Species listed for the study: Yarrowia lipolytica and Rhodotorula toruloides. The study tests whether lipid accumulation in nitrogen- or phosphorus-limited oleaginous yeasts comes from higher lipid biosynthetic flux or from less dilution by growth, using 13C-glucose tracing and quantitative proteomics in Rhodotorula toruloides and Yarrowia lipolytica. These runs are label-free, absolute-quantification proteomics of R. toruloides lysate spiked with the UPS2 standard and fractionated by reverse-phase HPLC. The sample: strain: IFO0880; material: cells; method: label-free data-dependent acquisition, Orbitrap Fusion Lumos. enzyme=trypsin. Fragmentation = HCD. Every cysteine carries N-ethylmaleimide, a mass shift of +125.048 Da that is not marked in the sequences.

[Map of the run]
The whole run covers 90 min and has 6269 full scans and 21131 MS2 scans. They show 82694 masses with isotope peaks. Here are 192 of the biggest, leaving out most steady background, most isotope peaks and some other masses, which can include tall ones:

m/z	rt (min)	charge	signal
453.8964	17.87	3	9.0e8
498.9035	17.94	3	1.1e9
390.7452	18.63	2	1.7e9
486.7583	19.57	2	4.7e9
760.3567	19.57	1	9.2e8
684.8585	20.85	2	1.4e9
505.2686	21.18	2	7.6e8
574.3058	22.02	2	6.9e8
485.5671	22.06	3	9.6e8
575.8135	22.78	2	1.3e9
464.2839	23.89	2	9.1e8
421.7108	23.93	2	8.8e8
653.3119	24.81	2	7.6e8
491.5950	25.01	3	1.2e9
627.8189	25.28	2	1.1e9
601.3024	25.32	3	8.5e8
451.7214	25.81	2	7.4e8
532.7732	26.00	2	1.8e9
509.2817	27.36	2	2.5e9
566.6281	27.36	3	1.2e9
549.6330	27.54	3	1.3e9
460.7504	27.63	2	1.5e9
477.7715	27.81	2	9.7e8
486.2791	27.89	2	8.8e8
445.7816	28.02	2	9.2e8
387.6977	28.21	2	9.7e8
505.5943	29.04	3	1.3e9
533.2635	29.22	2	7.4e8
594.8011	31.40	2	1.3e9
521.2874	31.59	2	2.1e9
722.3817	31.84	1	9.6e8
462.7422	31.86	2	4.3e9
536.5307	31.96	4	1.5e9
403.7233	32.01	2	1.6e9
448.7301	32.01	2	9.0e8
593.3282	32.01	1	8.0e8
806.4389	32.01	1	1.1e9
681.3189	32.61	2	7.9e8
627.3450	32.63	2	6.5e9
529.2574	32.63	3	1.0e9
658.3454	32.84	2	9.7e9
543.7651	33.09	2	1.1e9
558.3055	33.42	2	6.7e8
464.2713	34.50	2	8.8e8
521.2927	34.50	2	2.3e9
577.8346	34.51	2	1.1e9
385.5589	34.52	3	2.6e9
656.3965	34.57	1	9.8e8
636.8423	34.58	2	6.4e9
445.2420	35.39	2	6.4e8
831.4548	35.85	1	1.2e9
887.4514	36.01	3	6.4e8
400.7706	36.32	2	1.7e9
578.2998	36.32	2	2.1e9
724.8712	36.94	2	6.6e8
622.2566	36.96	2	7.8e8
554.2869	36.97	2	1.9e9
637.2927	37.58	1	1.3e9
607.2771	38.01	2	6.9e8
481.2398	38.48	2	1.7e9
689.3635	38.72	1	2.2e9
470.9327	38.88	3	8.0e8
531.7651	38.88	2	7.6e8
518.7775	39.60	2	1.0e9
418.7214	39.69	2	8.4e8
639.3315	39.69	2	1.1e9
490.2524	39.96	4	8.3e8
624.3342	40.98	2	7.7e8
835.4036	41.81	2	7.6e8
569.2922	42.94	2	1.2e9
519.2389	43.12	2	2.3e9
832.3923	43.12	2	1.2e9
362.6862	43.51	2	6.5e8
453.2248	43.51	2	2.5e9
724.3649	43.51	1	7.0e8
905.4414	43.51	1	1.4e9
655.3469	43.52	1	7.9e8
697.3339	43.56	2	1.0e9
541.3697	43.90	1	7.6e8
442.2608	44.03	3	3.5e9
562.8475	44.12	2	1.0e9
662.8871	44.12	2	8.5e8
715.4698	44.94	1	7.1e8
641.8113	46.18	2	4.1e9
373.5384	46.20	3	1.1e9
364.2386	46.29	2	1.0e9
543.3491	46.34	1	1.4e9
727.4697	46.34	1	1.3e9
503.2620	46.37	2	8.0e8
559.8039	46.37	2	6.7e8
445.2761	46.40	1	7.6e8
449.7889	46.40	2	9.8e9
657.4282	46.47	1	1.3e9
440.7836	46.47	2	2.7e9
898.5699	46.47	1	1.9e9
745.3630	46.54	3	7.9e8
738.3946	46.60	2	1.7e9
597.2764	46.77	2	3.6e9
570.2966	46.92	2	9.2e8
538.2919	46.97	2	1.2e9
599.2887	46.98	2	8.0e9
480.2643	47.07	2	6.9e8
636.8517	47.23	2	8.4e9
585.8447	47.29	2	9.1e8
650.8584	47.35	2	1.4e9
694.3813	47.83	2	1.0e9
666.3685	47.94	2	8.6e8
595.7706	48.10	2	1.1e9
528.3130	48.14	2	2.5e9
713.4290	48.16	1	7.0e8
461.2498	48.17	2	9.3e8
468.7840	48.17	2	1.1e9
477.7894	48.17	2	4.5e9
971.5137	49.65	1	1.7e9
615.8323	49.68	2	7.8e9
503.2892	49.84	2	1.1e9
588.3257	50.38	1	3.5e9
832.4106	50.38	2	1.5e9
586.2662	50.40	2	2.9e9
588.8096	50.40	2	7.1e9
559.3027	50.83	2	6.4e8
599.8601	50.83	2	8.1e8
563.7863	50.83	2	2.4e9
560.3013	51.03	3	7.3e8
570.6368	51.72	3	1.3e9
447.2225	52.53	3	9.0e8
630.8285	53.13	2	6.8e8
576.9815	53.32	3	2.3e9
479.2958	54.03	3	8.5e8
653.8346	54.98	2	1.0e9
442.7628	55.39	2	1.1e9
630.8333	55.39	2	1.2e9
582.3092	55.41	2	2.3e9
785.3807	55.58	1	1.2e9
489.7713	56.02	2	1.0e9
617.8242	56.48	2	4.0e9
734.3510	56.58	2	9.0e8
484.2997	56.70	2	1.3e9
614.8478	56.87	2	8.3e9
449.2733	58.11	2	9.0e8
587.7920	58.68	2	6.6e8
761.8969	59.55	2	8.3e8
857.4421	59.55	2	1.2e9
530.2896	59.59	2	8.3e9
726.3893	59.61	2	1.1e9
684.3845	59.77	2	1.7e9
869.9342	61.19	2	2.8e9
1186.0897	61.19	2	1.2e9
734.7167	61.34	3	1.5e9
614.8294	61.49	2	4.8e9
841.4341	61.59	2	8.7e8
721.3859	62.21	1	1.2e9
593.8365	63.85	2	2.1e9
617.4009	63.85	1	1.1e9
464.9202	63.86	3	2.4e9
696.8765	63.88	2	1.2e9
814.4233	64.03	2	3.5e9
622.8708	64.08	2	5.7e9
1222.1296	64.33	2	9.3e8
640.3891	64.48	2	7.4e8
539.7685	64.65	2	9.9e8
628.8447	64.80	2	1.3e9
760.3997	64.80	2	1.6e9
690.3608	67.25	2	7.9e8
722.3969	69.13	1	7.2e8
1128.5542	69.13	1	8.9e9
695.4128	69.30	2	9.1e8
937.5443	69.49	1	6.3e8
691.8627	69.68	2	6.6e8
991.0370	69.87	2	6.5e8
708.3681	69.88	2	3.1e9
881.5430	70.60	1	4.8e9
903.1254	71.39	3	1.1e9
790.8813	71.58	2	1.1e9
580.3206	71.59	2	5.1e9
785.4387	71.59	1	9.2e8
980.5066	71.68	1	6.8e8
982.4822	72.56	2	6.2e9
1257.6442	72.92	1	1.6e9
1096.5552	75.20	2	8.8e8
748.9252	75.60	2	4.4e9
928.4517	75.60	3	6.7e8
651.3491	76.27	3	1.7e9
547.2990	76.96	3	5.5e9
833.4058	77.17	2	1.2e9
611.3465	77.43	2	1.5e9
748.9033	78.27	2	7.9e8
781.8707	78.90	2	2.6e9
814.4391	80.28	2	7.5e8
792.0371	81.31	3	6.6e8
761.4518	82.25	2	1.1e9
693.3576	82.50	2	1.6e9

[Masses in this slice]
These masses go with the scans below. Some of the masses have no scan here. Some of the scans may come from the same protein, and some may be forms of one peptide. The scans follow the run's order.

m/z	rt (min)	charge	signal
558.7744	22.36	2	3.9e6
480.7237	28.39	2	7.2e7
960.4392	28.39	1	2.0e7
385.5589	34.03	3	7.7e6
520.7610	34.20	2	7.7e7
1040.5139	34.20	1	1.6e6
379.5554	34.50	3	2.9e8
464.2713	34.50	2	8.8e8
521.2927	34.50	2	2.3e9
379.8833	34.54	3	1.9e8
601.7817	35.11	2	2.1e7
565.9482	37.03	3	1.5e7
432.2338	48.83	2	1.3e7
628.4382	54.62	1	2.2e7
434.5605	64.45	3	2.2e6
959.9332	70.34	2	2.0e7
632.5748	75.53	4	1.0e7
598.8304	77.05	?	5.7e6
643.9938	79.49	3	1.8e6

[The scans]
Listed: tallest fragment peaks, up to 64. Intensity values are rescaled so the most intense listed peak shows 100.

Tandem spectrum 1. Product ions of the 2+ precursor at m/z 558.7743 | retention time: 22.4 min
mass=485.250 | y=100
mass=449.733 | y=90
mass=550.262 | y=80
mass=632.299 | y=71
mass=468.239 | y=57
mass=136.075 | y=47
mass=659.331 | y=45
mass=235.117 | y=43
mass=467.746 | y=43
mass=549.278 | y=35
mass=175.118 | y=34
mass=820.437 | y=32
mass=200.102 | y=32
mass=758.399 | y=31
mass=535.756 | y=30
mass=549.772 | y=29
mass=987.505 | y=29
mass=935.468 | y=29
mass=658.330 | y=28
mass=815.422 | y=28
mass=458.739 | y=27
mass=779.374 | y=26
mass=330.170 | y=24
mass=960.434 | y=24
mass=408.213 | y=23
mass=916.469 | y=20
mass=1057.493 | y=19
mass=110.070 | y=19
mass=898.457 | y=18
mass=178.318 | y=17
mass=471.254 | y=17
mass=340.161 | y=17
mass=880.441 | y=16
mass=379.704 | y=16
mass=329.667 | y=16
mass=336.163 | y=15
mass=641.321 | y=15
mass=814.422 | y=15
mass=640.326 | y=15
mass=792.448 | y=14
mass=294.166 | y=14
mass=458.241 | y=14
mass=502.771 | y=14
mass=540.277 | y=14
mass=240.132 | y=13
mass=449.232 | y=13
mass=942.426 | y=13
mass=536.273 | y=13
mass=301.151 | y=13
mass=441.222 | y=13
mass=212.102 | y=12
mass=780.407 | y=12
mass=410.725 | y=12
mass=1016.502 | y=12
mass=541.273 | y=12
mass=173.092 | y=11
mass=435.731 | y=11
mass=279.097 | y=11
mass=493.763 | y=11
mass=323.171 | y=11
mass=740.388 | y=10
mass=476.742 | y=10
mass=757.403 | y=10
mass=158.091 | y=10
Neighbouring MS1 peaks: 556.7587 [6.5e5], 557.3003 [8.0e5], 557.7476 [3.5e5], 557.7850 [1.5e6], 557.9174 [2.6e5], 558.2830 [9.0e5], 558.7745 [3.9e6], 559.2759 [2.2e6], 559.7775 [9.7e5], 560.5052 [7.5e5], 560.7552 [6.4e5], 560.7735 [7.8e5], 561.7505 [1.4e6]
Annotated peaks: y1 = 175.12, y3 = 485.25, y8 = 960.43, b6 = 632.30, b7 = 779.37, b8 = 942.43, y1-NH3 = 158.09, parent-H2O 2+ = 549.77, parent-NH3 2+ = 550.26, imm Y = 136.08
What it could be:
* RATTSDFYR (0.35)
From: BY PROTMAP: gi|342321228|gb|EGU13163.1| Nucleoporin-interacting protein NIC96 [Rhodotorula glutinis ATCC 204091] (FGENESH: predicted gene_7.4, A0A0K3CFL4), if the peptide is right

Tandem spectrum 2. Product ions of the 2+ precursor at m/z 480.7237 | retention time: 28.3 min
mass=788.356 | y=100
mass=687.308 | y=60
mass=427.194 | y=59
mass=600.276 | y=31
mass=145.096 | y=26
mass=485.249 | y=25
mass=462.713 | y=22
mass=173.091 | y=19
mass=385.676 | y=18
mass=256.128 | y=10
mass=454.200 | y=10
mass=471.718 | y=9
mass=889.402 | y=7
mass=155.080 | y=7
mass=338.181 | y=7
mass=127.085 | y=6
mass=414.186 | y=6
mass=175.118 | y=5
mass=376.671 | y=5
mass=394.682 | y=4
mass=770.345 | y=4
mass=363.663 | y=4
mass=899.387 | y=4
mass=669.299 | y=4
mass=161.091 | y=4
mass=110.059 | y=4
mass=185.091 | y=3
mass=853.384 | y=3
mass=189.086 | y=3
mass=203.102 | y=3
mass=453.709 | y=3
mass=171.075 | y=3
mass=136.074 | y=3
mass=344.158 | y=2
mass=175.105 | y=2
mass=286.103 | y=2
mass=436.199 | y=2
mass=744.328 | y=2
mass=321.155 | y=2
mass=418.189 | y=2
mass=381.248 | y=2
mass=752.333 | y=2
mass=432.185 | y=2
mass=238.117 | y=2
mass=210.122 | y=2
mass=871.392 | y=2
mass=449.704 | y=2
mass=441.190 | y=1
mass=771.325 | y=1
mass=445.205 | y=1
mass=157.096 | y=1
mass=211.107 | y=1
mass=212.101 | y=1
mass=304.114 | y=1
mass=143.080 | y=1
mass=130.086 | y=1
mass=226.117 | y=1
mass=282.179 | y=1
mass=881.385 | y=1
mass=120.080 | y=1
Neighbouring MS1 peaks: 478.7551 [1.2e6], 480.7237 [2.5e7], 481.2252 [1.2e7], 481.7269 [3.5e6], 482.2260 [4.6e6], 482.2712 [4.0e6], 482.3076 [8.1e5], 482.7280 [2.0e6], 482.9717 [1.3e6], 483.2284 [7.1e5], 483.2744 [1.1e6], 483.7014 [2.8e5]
Annotated peaks: y1 = 175.12, y2 = 338.18, y3 = 485.25, y4 = 600.28, y5 = 687.31, y5 2+ = 344.16, y6 = 788.36, y6 2+ = 394.68, y7 = 889.40, y7 2+ = 445.21, b2 = 173.09, y2-NH3 = 321.16, y5-H2O = 669.30, y6-H2O = 770.35, y6-NH3 = 771.33, y6-H2O 2+ = 385.68, y7-H2O = 871.39, y7-H2O 2+ = 436.20, b2-H2O = 155.08, b3-H2O = 256.13, a2 = 145.10, parent-H2O 2+ = 471.72, int. TS-CO = 161.09, int. TS-H2O = 171.08, int. TT-CO = 175.11, int. TT-H2O = 185.09, int. TS = 189.09, int. TT = 203.10, int. TSD-H2O = 286.10, int. TSD = 304.11, imm F = 120.08, imm Y = 136.07
What it could be:
* ATTSDFYR (0.99)
From: BY PROTMAP: gi|342321228|gb|EGU13163.1| Nucleoporin-interacting protein NIC96 [Rhodotorula glutinis ATCC 204091] (FGENESH: predicted gene_7.4, A0A0K3CFL4)

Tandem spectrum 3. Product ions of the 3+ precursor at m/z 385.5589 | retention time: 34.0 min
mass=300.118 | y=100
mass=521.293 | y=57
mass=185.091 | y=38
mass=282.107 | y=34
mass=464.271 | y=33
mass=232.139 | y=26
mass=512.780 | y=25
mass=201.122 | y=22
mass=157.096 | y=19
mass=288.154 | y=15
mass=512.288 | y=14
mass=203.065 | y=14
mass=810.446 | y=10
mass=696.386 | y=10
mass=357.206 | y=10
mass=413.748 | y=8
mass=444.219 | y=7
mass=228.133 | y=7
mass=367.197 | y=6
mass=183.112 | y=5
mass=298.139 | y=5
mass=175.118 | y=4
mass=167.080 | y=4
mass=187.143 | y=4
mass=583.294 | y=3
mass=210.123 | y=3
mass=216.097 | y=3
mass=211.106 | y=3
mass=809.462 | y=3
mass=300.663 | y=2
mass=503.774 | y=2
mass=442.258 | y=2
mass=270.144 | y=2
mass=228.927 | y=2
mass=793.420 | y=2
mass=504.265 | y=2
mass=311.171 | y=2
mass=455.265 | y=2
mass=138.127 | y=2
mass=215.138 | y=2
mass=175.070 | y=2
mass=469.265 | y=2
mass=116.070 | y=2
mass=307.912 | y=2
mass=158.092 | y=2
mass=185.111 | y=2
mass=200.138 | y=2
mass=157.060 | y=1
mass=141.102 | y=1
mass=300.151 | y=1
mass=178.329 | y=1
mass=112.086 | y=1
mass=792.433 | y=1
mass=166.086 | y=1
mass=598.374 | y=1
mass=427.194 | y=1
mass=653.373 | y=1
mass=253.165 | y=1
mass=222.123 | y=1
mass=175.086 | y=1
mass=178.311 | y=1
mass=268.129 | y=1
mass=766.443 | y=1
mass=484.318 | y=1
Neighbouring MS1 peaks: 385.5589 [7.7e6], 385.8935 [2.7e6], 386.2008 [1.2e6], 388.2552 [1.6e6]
Annotated peaks: y1 = 175.12, y2 = 232.14, y4 = 444.22, y5 2+ = 300.66, y6 2+ = 357.21, y7 2+ = 413.75, y8 2+ = 464.27, y9 2+ = 521.29, b2 = 228.13, y1-NH3 = 158.09, y4-NH3 = 427.19, y5-NH3 = 583.29, y7-NH3 = 809.46, y8-H2O 2+ = 455.27, y9-H2O 2+ = 512.29, y9-NH3 2+ = 512.78, b2-H2O = 210.12, b2-NH3 = 211.11, b3-H2O = 311.17, a2 = 200.14, int. TL-CO = 187.14, int. TL = 215.14, int. NT = 216.10, imm R-NH3 = 112.09
What it could be:
* INTLIRPDGR (0.99)
From: DNA mismatch repair protein MSH5 (Rt10032_c10g4342, A0A511KK81)

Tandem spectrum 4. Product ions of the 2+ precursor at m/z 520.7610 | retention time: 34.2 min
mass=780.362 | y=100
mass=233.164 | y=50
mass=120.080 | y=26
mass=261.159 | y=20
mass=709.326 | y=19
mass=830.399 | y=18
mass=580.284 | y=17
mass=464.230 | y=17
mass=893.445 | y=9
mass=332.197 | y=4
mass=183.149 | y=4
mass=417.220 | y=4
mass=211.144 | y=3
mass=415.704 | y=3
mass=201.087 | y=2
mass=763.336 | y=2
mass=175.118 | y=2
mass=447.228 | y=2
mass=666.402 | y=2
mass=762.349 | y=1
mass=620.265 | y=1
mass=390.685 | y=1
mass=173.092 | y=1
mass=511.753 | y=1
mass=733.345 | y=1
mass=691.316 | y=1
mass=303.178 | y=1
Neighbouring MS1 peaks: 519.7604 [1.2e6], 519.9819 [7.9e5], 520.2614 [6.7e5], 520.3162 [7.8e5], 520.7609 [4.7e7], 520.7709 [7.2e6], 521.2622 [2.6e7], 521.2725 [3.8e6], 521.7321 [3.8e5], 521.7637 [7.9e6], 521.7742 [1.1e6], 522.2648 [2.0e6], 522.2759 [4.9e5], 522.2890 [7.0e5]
Annotated peaks: y1 = 175.12, y2 = 303.18, y3 = 417.22, y4 = 580.28, y5 = 709.33, y6 = 780.36, y6 2+ = 390.69, y7 = 893.45, y7 2+ = 447.23, b2 = 261.16, b3 = 332.20, y5-H2O = 691.32, y6-H2O = 762.35, y6-NH3 = 763.34, a2 = 233.16, parent-H2O 2+ = 511.75, int. AE-CO = 173.09, int. AE = 201.09, imm F = 120.08
What it could be:
* FLAEYNQR (0.99)
From: BY PROTMAP: gi|342321228|gb|EGU13163.1| Nucleoporin-interacting protein NIC96 [Rhodotorula glutinis ATCC 204091] (FGENESH: predicted gene_7.4, A0A0K3CFL4)

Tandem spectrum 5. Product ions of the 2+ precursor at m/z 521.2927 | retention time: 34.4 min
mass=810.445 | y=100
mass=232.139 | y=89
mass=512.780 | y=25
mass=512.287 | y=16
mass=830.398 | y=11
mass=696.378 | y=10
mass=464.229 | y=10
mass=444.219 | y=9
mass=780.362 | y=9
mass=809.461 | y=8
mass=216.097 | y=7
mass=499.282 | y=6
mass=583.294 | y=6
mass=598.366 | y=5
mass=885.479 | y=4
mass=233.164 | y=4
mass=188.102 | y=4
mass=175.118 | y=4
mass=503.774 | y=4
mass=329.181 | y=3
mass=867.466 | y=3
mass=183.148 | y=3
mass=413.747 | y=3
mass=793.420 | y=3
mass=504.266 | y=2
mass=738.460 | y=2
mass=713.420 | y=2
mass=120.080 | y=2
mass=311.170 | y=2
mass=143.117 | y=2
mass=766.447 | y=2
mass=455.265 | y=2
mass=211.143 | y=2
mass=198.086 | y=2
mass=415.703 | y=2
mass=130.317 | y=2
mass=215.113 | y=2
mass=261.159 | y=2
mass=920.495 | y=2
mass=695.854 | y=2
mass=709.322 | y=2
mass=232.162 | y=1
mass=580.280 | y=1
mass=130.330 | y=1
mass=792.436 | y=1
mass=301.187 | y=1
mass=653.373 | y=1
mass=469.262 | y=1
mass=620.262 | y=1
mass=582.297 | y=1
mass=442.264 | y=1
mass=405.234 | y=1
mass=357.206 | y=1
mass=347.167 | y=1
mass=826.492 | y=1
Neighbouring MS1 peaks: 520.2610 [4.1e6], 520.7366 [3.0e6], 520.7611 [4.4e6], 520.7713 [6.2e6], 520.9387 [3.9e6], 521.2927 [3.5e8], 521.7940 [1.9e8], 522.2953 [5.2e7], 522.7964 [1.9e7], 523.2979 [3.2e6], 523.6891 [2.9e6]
Relative to scan 3, the neutral mass is about 113.08 Da lighter. Shared peaks include that scan's y1, y2, y4, y6 2+ and y7 2+.
Annotated peaks: y1 = 175.12, y2 = 232.14, y3 = 347.17, y4 = 444.22, y6 2+ = 357.21, y7 = 826.49, y7 2+ = 413.75, b2 = 216.10, b3 = 329.18, b4 = 442.26, b5 = 598.37, b7 = 810.45, b8 = 867.47, y2-NH3 = 215.11, y5-NH3 = 583.29, y6-NH3 = 696.38, y7-NH3 = 809.46, y7-NH3 2+ = 405.23, y8-H2O 2+ = 455.27, b2-H2O = 198.09, b3-H2O = 311.17, b7-H2O = 792.44, b7-NH3 = 793.42, a2 = 188.10, a3 = 301.19, parent-H2O 2+ = 512.29, parent-NH3 2+ = 512.78
What it could be:
* NTLIRPDGR (0.99)
From: DNA mismatch repair protein MSH5 (Rt10032_c10g4342, A0A511KK81)

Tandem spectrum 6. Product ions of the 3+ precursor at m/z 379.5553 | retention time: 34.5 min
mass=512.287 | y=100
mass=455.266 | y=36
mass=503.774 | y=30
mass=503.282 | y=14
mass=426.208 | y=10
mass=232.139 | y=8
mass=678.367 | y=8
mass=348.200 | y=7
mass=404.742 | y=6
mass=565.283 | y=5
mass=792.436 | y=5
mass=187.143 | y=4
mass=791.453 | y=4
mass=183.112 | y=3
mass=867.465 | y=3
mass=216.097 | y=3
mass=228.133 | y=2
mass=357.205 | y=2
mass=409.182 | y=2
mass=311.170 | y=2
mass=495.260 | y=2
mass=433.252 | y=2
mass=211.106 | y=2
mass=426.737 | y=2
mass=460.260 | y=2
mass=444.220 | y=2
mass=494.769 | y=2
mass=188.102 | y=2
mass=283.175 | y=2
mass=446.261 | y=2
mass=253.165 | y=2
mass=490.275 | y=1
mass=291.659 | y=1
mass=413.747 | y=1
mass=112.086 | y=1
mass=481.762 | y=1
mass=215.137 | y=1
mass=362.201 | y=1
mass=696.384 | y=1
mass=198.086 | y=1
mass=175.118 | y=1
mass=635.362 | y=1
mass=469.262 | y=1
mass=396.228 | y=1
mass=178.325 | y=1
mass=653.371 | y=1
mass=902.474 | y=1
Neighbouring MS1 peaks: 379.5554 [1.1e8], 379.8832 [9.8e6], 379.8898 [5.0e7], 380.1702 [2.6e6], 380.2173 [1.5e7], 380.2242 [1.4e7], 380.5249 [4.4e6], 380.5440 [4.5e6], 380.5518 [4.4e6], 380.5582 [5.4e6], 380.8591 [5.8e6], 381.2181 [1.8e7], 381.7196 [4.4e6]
Annotated peaks: no assignments
What it could be: no confident match

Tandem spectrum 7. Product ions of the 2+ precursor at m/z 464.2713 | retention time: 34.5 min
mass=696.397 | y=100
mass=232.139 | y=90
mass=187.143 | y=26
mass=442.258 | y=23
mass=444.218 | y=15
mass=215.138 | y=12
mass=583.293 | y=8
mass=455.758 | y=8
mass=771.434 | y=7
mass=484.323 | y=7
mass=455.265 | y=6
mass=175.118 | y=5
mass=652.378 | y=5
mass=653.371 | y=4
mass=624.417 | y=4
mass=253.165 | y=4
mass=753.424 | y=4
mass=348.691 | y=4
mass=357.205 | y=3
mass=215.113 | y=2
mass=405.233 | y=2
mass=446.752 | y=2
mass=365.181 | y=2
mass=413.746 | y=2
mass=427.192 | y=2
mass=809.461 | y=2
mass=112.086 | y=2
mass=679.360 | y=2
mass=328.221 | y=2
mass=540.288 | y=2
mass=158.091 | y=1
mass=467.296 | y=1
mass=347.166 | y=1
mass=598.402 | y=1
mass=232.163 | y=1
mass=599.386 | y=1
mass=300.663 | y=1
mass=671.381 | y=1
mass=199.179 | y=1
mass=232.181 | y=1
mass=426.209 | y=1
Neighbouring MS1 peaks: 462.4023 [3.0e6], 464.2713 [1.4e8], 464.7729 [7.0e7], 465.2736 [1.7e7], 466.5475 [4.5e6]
Compared with scan 5, the neutral mass is about 114.04 Da lighter. The two peak together, so the shorter may have broken off the longer in the ion source. Shared peaks include that scan's y1, y2, y3, y4, y6 2+ and y7 2+. Shifted by that mass: that scan's b3 to 215.14 (b2 here), b4 to 328.22 (b3 here), b5 to 484.32 (b4 here), b7 to 696.40 (b6 here), b8 to 753.42 (b7 here).
Annotated peaks: y1 = 175.12, y2 = 232.14, y3 = 347.17, y4 = 444.22, y5 2+ = 300.66, y6 2+ = 357.21, y7 2+ = 413.75, b2 = 215.14, b3 = 328.22, b4 = 484.32, b6 = 696.40, b7 = 753.42, y1-NH3 = 158.09, y2-NH3 = 215.11, y4-H2O = 426.21, y4-NH3 = 427.19, y5-NH3 = 583.29, y6-NH3 2+ = 348.69, y7-NH3 = 809.46, y7-NH3 2+ = 405.23, b4-NH3 = 467.30, a2 = 187.14, parent-H2O 2+ = 455.27, parent-NH3 2+ = 455.76, imm R-NH3 = 112.09
What it could be:
* TLIRPDGR (0.99)
From: DNA mismatch repair protein MSH5 (Rt10032_c10g4342, A0A511KK81)

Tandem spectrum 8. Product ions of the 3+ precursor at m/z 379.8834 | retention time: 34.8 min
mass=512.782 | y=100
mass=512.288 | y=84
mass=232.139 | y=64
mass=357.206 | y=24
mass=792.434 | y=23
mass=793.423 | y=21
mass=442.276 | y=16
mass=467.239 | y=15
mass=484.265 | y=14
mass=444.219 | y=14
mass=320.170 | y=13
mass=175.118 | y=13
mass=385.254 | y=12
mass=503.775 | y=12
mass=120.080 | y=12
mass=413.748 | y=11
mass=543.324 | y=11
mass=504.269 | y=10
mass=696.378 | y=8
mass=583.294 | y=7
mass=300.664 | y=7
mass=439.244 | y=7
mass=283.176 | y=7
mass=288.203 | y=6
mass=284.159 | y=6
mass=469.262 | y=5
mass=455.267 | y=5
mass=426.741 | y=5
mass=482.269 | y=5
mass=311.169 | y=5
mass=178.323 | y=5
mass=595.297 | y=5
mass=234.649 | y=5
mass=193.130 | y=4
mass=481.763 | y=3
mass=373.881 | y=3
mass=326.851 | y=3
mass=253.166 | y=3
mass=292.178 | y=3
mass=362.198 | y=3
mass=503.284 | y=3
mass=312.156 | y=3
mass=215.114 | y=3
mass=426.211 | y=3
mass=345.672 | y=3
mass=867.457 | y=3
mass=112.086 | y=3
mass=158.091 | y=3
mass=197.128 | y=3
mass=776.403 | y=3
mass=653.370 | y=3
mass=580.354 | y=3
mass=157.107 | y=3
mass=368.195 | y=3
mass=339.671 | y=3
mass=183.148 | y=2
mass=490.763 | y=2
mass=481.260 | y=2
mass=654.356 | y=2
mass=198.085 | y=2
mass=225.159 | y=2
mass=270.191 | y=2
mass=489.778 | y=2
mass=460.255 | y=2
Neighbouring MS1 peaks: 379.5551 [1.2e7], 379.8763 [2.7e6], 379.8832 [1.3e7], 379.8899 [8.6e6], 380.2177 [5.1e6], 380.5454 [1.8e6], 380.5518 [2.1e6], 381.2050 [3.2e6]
Relative to scan 3, this peptide measures about 17.03 Da lighter. The peaks in common include scan 3's y1, y2, y4, y5 2+, y6 2+ and y7 2+. Moved by the same mass, divided by the ion's charge: scan 3's y9 2+ to 512.78.
Annotated peaks: y1 = 175.12, y2 = 232.14, y4 = 444.22, y5 2+ = 300.66, y6 2+ = 357.21, y7 2+ = 413.75, y9 2+ = 512.78, b3 = 312.16, b9 2+ = 482.27, y1-H2O = 157.11, y1-NH3 = 158.09, y2-NH3 = 215.11, y4-H2O = 426.21, y5-NH3 = 583.29, y6-NH3 = 696.38, y8-H2O 2+ = 455.27, y9-H2O 2+ = 503.78, y9-NH3 2+ = 504.27, a3 = 284.16, parent-H2O 3+ = 373.88, int. IR = 270.19, imm R-NH3 = 112.09
What it could be:
* IN[-17.0265]TLIRPDGR (0.70)
From: DNA mismatch repair protein MSH5 (Rt10032_c10g4342, A0A511KK81), if the peptide is right

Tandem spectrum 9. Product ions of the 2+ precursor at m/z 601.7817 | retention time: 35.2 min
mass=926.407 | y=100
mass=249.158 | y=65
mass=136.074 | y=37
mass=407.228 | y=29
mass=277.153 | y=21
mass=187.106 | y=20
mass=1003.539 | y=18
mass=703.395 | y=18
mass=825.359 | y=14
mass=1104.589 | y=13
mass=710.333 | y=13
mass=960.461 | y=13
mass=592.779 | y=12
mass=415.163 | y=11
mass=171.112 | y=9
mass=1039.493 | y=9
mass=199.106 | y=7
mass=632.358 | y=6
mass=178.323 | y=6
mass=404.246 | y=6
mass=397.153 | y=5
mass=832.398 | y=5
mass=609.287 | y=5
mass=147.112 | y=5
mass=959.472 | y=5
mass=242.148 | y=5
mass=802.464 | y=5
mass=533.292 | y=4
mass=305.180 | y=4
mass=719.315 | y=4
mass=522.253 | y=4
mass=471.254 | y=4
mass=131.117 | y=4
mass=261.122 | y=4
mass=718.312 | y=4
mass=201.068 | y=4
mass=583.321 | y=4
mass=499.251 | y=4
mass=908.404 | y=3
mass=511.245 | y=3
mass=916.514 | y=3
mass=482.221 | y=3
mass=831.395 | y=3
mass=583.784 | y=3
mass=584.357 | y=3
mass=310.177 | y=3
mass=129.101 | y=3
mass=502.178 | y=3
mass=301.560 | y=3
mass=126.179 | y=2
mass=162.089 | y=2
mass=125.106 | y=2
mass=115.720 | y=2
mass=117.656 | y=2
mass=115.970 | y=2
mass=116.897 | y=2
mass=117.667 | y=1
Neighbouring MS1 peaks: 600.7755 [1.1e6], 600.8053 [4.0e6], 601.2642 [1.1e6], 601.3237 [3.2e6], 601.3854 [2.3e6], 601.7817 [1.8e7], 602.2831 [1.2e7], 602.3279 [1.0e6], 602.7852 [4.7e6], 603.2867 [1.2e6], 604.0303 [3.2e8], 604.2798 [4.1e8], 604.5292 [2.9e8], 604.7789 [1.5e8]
Annotated peaks: y1 = 147.11, y2 = 310.18, y3 = 407.23, y4 = 522.25, y5 = 609.29, y6 = 710.33, y7 = 825.36, y8 = 926.41, y9 = 1039.49, b2 = 277.15, y1-H2O = 129.10, y8-H2O = 908.40, y9-H2O 2+ = 511.25, a2 = 249.16, parent-H2O 2+ = 592.78, int. PY = 261.12, imm Y = 136.07
What it could be:
* YLTDTSDPYK (0.99)
From: BY PROTMAP: gi|342321228|gb|EGU13163.1| Nucleoporin-interacting protein NIC96 [Rhodotorula glutinis ATCC 204091] (FGENESH: predicted gene_7.4, A0A0K3CFL4)

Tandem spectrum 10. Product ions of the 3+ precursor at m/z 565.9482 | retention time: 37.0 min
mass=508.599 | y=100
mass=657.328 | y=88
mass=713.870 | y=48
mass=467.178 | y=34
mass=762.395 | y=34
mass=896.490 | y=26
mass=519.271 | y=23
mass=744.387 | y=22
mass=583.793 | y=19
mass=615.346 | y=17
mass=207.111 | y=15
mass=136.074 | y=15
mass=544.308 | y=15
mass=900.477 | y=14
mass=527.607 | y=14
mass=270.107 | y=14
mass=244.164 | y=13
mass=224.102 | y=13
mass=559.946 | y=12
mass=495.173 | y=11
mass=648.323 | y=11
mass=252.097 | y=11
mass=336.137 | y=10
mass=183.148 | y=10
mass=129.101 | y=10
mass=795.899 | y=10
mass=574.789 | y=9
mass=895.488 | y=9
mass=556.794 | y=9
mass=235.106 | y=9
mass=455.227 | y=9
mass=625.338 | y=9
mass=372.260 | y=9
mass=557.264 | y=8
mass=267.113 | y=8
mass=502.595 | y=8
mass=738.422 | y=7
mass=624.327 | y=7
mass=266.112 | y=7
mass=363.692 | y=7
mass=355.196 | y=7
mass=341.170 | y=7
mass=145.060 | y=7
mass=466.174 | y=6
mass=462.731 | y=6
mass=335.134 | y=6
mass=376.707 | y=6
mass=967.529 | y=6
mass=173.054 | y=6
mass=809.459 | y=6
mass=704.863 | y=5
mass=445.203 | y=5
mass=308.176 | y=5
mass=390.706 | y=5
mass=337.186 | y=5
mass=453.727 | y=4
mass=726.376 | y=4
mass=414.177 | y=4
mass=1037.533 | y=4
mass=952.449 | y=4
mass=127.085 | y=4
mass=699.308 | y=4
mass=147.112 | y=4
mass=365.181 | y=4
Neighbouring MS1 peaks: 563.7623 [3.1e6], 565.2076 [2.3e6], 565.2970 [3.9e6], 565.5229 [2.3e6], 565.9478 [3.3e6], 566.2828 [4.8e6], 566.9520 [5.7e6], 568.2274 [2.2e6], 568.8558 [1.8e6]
Annotated peaks: y1 = 147.11, y2 = 244.16, y3 = 372.26, y5 = 544.31, y6 = 615.35, y6 2+ = 308.18, y7 = 744.39, y9 = 900.48, y10 = 1037.53, y10 2+ = 519.27, y11 2+ = 583.79, y12 2+ = 657.33, y13 2+ = 713.87, y14 2+ = 762.40, y14 3+ = 508.60, y15 3+ = 527.61, b2 = 173.05, b3 = 270.11, b9 = 952.45, y1-H2O = 129.10, y7-H2O = 726.38, y7-H2O 2+ = 363.69, y11-H2O 2+ = 574.79, y12-H2O 2+ = 648.32, y13-H2O 2+ = 704.86, b3-H2O = 252.10, b4-H2O = 365.18, a2 = 145.06, parent-H2O 3+ = 559.95, int. FEH = 414.18
What it could be:
* DGPLFEHGVEAGDKPK (0.99)
From: dolichyl-phosphate-mannose--protein mannosyltransferase (FGENESH: predicted gene_1.351, A0A0K3C7N4)

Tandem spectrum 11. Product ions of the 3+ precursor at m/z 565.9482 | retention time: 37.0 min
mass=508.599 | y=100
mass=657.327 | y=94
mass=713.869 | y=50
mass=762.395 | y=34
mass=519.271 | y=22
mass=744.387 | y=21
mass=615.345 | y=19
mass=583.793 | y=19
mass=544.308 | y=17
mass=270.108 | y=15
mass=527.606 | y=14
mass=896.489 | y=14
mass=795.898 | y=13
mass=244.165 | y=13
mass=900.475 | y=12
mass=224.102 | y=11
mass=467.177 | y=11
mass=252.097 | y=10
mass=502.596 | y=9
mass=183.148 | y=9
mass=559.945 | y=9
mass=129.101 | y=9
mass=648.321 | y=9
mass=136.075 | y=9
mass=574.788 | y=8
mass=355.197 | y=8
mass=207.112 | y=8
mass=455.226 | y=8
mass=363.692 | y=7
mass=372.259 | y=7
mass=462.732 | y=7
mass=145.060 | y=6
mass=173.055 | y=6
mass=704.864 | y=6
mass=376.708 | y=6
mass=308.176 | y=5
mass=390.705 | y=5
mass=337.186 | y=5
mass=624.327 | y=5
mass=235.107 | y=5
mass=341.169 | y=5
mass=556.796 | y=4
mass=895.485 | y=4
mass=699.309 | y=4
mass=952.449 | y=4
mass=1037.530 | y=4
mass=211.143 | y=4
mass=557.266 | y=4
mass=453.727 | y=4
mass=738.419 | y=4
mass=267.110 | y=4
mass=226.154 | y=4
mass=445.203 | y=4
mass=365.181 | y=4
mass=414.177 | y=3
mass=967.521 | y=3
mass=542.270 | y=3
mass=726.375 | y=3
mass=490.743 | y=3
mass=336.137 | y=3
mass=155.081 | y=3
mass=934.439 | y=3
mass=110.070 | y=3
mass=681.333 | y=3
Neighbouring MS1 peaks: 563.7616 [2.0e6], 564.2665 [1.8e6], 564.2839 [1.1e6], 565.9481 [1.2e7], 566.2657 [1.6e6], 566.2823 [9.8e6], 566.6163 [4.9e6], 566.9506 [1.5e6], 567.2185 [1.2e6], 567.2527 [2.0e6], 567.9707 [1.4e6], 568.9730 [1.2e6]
Same precursor as scan 10 and at about the same time. Shared peaks include scan 10's y10, y10 2+, y11 2+, y12 2+, y13 2+, y14 2+, y14 3+ and y15 3+.
Annotated peaks: y2 = 244.17, y3 = 372.26, y5 = 544.31, y6 = 615.35, y6 2+ = 308.18, y7 = 744.39, y9 = 900.48, y10 = 1037.53, y10 2+ = 519.27, y11 2+ = 583.79, y12 2+ = 657.33, y13 2+ = 713.87, y14 2+ = 762.40, y14 3+ = 508.60, y15 3+ = 527.61, b2 = 173.06, b3 = 270.11, b9 = 952.45, y1-H2O = 129.10, y2-H2O = 226.15, y7-H2O = 726.38, y7-H2O 2+ = 363.69, y11-H2O 2+ = 574.79, y12-H2O 2+ = 648.32, y13-H2O 2+ = 704.86, b3-H2O = 252.10, b4-H2O = 365.18, b9-H2O = 934.44, a2 = 145.06, parent-H2O 3+ = 559.95, int. GP = 155.08, int. PL-CO = 183.15, int. PL = 211.14, int. EH = 267.11, int. FEH = 414.18, int. PLFEHG = 681.33, imm H = 110.07
What it could be:
* DGPLFEHGVEAGDKPK (0.99)
From: dolichyl-phosphate-mannose--protein mannosyltransferase (FGENESH: predicted gene_1.351, A0A0K3C7N4)

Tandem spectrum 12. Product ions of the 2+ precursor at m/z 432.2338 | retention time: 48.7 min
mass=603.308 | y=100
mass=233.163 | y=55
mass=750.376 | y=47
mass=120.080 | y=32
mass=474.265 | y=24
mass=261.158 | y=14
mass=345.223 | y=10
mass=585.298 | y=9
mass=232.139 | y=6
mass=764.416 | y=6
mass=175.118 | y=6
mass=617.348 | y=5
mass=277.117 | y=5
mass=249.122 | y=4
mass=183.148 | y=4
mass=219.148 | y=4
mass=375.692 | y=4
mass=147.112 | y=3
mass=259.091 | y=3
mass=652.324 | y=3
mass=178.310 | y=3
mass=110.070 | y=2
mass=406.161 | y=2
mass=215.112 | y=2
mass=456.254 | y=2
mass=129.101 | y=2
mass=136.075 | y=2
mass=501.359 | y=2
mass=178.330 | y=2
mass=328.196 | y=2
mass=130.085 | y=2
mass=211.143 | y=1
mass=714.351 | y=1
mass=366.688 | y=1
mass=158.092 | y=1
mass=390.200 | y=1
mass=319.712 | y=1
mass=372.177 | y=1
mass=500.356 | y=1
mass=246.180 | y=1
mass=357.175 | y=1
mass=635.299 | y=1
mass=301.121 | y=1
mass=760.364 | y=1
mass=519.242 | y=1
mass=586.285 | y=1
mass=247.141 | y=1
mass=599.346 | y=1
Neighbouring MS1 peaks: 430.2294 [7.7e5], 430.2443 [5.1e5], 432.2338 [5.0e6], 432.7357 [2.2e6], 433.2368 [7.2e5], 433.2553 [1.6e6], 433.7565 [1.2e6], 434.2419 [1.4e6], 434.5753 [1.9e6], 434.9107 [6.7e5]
Annotated peaks: y1 = 175.12, y2 = 232.14, y3 = 345.22, y4 = 474.27, y5 = 603.31, y6 = 750.38, y6 2+ = 375.69, b2 = 261.16, b3 = 390.20, b4 = 519.24, y1-NH3 = 158.09, y2-NH3 = 215.11, y3-NH3 = 328.20, y4-H2O = 456.25, y5-H2O = 585.30, y5-NH3 = 586.29, y6-H2O 2+ = 366.69, a2 = 233.16, int. FE-CO = 249.12, int. EE = 259.09, int. FE = 277.12, int. EEL = 372.18, int. FEE = 406.16, imm F = 120.08
What it could be:
* LFEELGR (0.99)
From: BY PROTMAP: gi|342321228|gb|EGU13163.1| Nucleoporin-interacting protein NIC96 [Rhodotorula glutinis ATCC 204091] (FGENESH: predicted gene_7.4, A0A0K3CFL4)

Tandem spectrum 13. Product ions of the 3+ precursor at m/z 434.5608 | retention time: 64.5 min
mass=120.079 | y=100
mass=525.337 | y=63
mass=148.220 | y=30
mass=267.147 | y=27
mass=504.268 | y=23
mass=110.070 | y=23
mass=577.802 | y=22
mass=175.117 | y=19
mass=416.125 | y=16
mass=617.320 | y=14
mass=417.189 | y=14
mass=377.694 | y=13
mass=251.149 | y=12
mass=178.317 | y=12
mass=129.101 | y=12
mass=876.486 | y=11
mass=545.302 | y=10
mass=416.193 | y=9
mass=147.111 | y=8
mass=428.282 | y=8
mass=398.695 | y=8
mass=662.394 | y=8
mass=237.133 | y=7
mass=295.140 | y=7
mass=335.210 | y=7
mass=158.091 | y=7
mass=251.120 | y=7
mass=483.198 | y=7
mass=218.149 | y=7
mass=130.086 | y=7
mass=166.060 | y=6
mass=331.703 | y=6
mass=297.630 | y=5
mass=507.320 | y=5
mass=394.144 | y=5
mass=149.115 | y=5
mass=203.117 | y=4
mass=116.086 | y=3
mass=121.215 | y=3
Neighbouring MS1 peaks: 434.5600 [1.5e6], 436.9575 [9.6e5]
Annotated peaks: y1 = 147.11, y2 = 218.15, y4 = 428.28, y5 = 525.34, y6 = 662.39, y6 2+ = 331.70, y8 = 876.49, y9 2+ = 504.27, y10 2+ = 577.80, b2 = 295.14, y1-H2O = 129.10, y1-NH3 = 130.09, a2 = 267.15, int. VH = 237.13, int. FMD = 394.14, int. MDVH = 483.20, imm H = 110.07, imm F = 120.08
What it could be:
* FFMDVHPPLAK (0.99)
From: dolichyl-phosphate-mannose--protein mannosyltransferase (FGENESH: predicted gene_1.351, A0A0K3C7N4)

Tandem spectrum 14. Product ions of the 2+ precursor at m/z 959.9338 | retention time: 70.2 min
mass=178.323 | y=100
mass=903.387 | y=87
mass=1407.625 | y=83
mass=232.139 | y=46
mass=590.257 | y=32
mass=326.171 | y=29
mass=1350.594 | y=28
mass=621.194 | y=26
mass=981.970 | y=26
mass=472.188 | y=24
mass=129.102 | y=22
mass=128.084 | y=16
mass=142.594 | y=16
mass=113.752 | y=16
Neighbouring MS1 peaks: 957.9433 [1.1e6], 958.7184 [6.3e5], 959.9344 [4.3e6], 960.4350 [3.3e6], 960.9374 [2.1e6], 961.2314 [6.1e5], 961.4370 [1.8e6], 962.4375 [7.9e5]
Annotated peaks: y4 = 590.26, y10 = 1350.59, y11 = 1407.63, y14 2+ = 903.39, b3 = 326.17, y1-H2O = 129.10, y3-NH3 = 472.19
What it could be:
* LPDWGFEQQEVTCNK (0.90)
From: dolichyl-phosphate-mannose--protein mannosyltransferase (FGENESH: predicted gene_1.351, A0A0K3C7N4)

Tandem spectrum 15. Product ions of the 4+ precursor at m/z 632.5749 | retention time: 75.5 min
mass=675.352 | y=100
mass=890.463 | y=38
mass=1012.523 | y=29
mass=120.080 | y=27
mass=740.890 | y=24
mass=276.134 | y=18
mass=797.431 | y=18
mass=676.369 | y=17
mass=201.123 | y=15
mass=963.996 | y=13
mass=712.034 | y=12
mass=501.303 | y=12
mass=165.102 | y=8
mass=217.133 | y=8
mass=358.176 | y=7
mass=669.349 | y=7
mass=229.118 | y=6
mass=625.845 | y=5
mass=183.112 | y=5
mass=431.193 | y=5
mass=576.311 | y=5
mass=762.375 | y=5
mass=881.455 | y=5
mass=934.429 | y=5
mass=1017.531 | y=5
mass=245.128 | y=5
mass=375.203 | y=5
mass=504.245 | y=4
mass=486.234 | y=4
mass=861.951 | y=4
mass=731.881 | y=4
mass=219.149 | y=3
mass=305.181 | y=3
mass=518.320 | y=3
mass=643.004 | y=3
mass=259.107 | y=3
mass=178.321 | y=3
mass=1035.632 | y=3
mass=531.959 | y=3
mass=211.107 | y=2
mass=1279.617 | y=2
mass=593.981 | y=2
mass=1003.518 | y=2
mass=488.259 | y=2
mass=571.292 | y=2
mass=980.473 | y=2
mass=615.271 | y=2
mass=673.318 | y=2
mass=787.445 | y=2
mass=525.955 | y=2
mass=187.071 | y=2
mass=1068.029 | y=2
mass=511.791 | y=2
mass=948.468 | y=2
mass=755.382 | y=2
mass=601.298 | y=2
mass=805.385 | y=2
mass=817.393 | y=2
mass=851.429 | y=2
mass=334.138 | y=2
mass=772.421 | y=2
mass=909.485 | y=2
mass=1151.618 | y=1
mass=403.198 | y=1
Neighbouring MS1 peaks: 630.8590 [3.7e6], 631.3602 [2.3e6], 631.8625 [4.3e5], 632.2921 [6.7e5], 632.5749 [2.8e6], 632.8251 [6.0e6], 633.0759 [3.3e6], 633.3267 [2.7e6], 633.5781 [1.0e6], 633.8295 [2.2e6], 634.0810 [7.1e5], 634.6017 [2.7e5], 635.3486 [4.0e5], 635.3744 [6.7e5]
Annotated peaks: y3 = 305.18, y5 = 501.30, y8 = 909.49, y9 2+ = 511.79, y10 = 1151.62, y10 2+ = 576.31, y11 2+ = 625.85, y12 2+ = 676.37, y13 2+ = 740.89, y14 2+ = 797.43, y14 3+ = 531.96, y15 2+ = 861.95, y16 2+ = 890.46, y16 3+ = 593.98, y17 2+ = 964.00, y17 3+ = 643.00, y18 2+ = 1012.52, y18 3+ = 675.35, b2 = 229.12, b4 = 504.25, b5 = 601.30, b7 = 805.39, b8 = 934.43, y13-H2O 2+ = 731.88, y16-H2O 2+ = 881.46, y18-H2O 2+ = 1003.52, b2-H2O = 211.11, b3-H2O = 358.18, b4-H2O = 486.23, a2 = 201.12, int. GE = 187.07, int. PF-CO = 217.13, int. PF = 245.13, int. FQ = 276.13, int. FGE = 334.14, int. VFQ = 375.20, int. PFGE = 431.19, int. PFGELE = 673.32, imm F = 120.08
What it could be:
* EVFQPFGELETVELHRDPVTGK (0.99)
From: BY PROTMAP: gi|472583548|gb|EMS21181.1| RNA splicing factor Pad-1 [Rhodosporidium toruloides NP11] gi|647396909|emb|CDR39598.1| RHTO0S04e06898g1_1 [Rhodosporidium toruloides] (FGENESH: predicted gene_1.278, A0A0K3C6Z3)

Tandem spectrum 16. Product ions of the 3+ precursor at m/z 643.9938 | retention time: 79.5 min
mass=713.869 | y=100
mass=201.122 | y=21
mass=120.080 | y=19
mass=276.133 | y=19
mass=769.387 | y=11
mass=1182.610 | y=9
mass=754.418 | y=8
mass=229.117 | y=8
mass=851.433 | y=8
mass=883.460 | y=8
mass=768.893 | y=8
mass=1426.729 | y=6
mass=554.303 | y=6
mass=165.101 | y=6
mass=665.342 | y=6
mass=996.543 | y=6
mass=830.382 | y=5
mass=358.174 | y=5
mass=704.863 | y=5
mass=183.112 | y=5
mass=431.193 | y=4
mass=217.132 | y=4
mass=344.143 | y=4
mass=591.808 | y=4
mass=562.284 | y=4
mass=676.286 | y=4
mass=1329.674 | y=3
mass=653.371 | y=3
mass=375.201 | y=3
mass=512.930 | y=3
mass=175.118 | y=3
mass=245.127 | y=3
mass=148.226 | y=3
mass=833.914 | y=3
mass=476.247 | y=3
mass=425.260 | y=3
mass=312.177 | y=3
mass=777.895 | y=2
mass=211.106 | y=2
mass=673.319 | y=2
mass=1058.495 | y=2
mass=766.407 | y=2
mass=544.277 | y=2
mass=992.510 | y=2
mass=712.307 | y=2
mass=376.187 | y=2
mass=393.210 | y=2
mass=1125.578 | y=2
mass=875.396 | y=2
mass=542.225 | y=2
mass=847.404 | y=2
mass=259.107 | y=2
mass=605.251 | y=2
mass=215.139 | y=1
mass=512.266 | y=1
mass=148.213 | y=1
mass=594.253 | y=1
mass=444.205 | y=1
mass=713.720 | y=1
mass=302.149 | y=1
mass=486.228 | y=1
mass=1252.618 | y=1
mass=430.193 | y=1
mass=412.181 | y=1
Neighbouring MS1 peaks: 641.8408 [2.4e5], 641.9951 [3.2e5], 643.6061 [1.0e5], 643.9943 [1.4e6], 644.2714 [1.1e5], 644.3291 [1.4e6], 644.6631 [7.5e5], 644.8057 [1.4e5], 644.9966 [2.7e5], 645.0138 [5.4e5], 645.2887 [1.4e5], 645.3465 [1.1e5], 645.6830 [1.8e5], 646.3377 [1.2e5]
Against scan 15, the neutral mass is about 597.31 Da lighter. Recurring here: that scan's b2. Shifted by that mass, divided by the ion's charge: that scan's y8 to 312.18 (y2 here), y10 to 554.30 (y4 here), y16 2+ to 591.81 (y10 2+ here), y17 2+ to 665.34 (y11 2+ here), y18 2+ to 713.87 (y12 2+ here).
Annotated peaks: y1 = 175.12, y2 = 312.18, y3 = 425.26, y4 = 554.30, y5 = 653.37, y6 = 754.42, y7 = 883.46, y8 = 996.54, y9 = 1125.58, y10 = 1182.61, y10 2+ = 591.81, y11 = 1329.67, y11 2+ = 665.34, y12 = 1426.73, y12 2+ = 713.87, y13 2+ = 777.90, y14 2+ = 851.43, b2 = 229.12, b3 = 376.19, y12-H2O 2+ = 704.86, y13-H2O 2+ = 768.89, y13-NH3 2+ = 769.39, b2-H2O = 211.11, b3-H2O = 358.17, b4-H2O = 486.23, a2 = 201.12, int. PF-CO = 217.13, int. PF = 245.13, int. FQ = 276.13, int. PFG = 302.15, int. VFQ = 375.20, int. PFGE = 431.19, int. PFGEL = 544.28, int. PFGELE = 673.32, imm F = 120.08
What it could be:
* EVFQPFGELETVELHR (0.99)
From: BY PROTMAP: gi|472583548|gb|EMS21181.1| RNA splicing factor Pad-1 [Rhodosporidium toruloides NP11] gi|647396909|emb|CDR39598.1| RHTO0S04e06898g1_1 [Rhodosporidium toruloides] (FGENESH: predicted gene_1.278, A0A0K3C6Z3)

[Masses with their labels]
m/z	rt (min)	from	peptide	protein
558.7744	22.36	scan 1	RATTSDFYR (only a guess)	BY PROTMAP: gi|342321228|gb|EGU13163.1| Nucleoporin-interacting protein NIC96 [Rhodotorula glutinis ATCC 204091] (A0A0K3CFL4), if the peptide is right
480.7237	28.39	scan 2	ATTSDFYR	BY PROTMAP: gi|342321228|gb|EGU13163.1| Nucleoporin-interacting protein NIC96 [Rhodotorula glutinis ATCC 204091] (A0A0K3CFL4)
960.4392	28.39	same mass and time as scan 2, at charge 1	ATTSDFYR	BY PROTMAP: gi|342321228|gb|EGU13163.1| Nucleoporin-interacting protein NIC96 [Rhodotorula glutinis ATCC 204091] (A0A0K3CFL4)
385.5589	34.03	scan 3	INTLIRPDGR	DNA mismatch repair protein MSH5 (A0A511KK81)
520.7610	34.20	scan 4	FLAEYNQR	BY PROTMAP: gi|342321228|gb|EGU13163.1| Nucleoporin-interacting protein NIC96 [Rhodotorula glutinis ATCC 204091] (A0A0K3CFL4)
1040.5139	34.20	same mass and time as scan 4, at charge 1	FLAEYNQR	BY PROTMAP: gi|342321228|gb|EGU13163.1| Nucleoporin-interacting protein NIC96 [Rhodotorula glutinis ATCC 204091] (A0A0K3CFL4)
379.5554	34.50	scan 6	not assigned	-
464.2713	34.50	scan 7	TLIRPDGR	DNA mismatch repair protein MSH5 (A0A511KK81)
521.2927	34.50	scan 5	NTLIRPDGR	DNA mismatch repair protein MSH5 (A0A511KK81)
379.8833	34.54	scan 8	IN[-17.0265]TLIRPDGR (uncertain)	DNA mismatch repair protein MSH5 (A0A511KK81), if the peptide is right
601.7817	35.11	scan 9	YLTDTSDPYK	BY PROTMAP: gi|342321228|gb|EGU13163.1| Nucleoporin-interacting protein NIC96 [Rhodotorula glutinis ATCC 204091] (A0A0K3CFL4)
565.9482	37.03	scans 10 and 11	DGPLFEHGVEAGDKPK	dolichyl-phosphate-mannose--protein mannosyltransferase (A0A0K3C7N4)
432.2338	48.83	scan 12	LFEELGR	BY PROTMAP: gi|342321228|gb|EGU13163.1| Nucleoporin-interacting protein NIC96 [Rhodotorula glutinis ATCC 204091] (A0A0K3CFL4)
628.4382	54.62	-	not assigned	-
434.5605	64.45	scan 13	FFMDVHPPLAK	dolichyl-phosphate-mannose--protein mannosyltransferase (A0A0K3C7N4)
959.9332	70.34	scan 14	LPDWGFEQQEVTCNK	dolichyl-phosphate-mannose--protein mannosyltransferase (A0A0K3C7N4)
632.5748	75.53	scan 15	EVFQPFGELETVELHRDPVTGK	BY PROTMAP: gi|472583548|gb|EMS21181.1| RNA splicing factor Pad-1 [Rhodosporidium toruloides NP11] gi|647396909|emb|CDR39598.1| RHTO0S04e06898g1_1 [Rhodosporidium toruloides] (A0A0K3C6Z3)
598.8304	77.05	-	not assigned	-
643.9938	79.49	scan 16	EVFQPFGELETVELHR	BY PROTMAP: gi|472583548|gb|EMS21181.1| RNA splicing factor Pad-1 [Rhodosporidium toruloides NP11] gi|647396909|emb|CDR39598.1| RHTO0S04e06898g1_1 [Rhodosporidium toruloides] (A0A0K3C6Z3)

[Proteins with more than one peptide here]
- Scans 2, 4, 9 and 12: 4 peptides of BY PROTMAP: gi|342321228|gb|EGU13163.1| Nucleoporin-interacting protein NIC96 [Rhodotorula glutinis ATCC 204091] (FGENESH: predicted gene_7.4, A0A0K3CFL4). These scans cover residues 971-978, 995-1001, 1263-1270 and 1273-1282 of its 1753 residues. Scan 1 may belong here too.
- Scans 3, 5 and 7: 3 peptides of DNA mismatch repair protein MSH5 (Rt10032_c10g4342, A0A511KK81). These scans cover residues 1067-1076 of its 1099 residues. Scan 8 may belong here too.
- Scans 10, 11, 13 and 14: 3 peptides of dolichyl-phosphate-mannose--protein mannosyltransferase (FGENESH: predicted gene_1.351, A0A0K3C7N4). These scans cover residues 160-170, 570-584 and 887-902 of its 1012 residues.
- Scans 15 and 16: 2 peptides of BY PROTMAP: gi|472583548|gb|EMS21181.1| RNA splicing factor Pad-1 [Rhodosporidium toruloides NP11] gi|647396909|emb|CDR39598.1| RHTO0S04e06898g1_1 [Rhodosporidium toruloides] (FGENESH: predicted gene_1.278, A0A0K3C6Z3). These scans cover residues 290-311 of its 506 residues.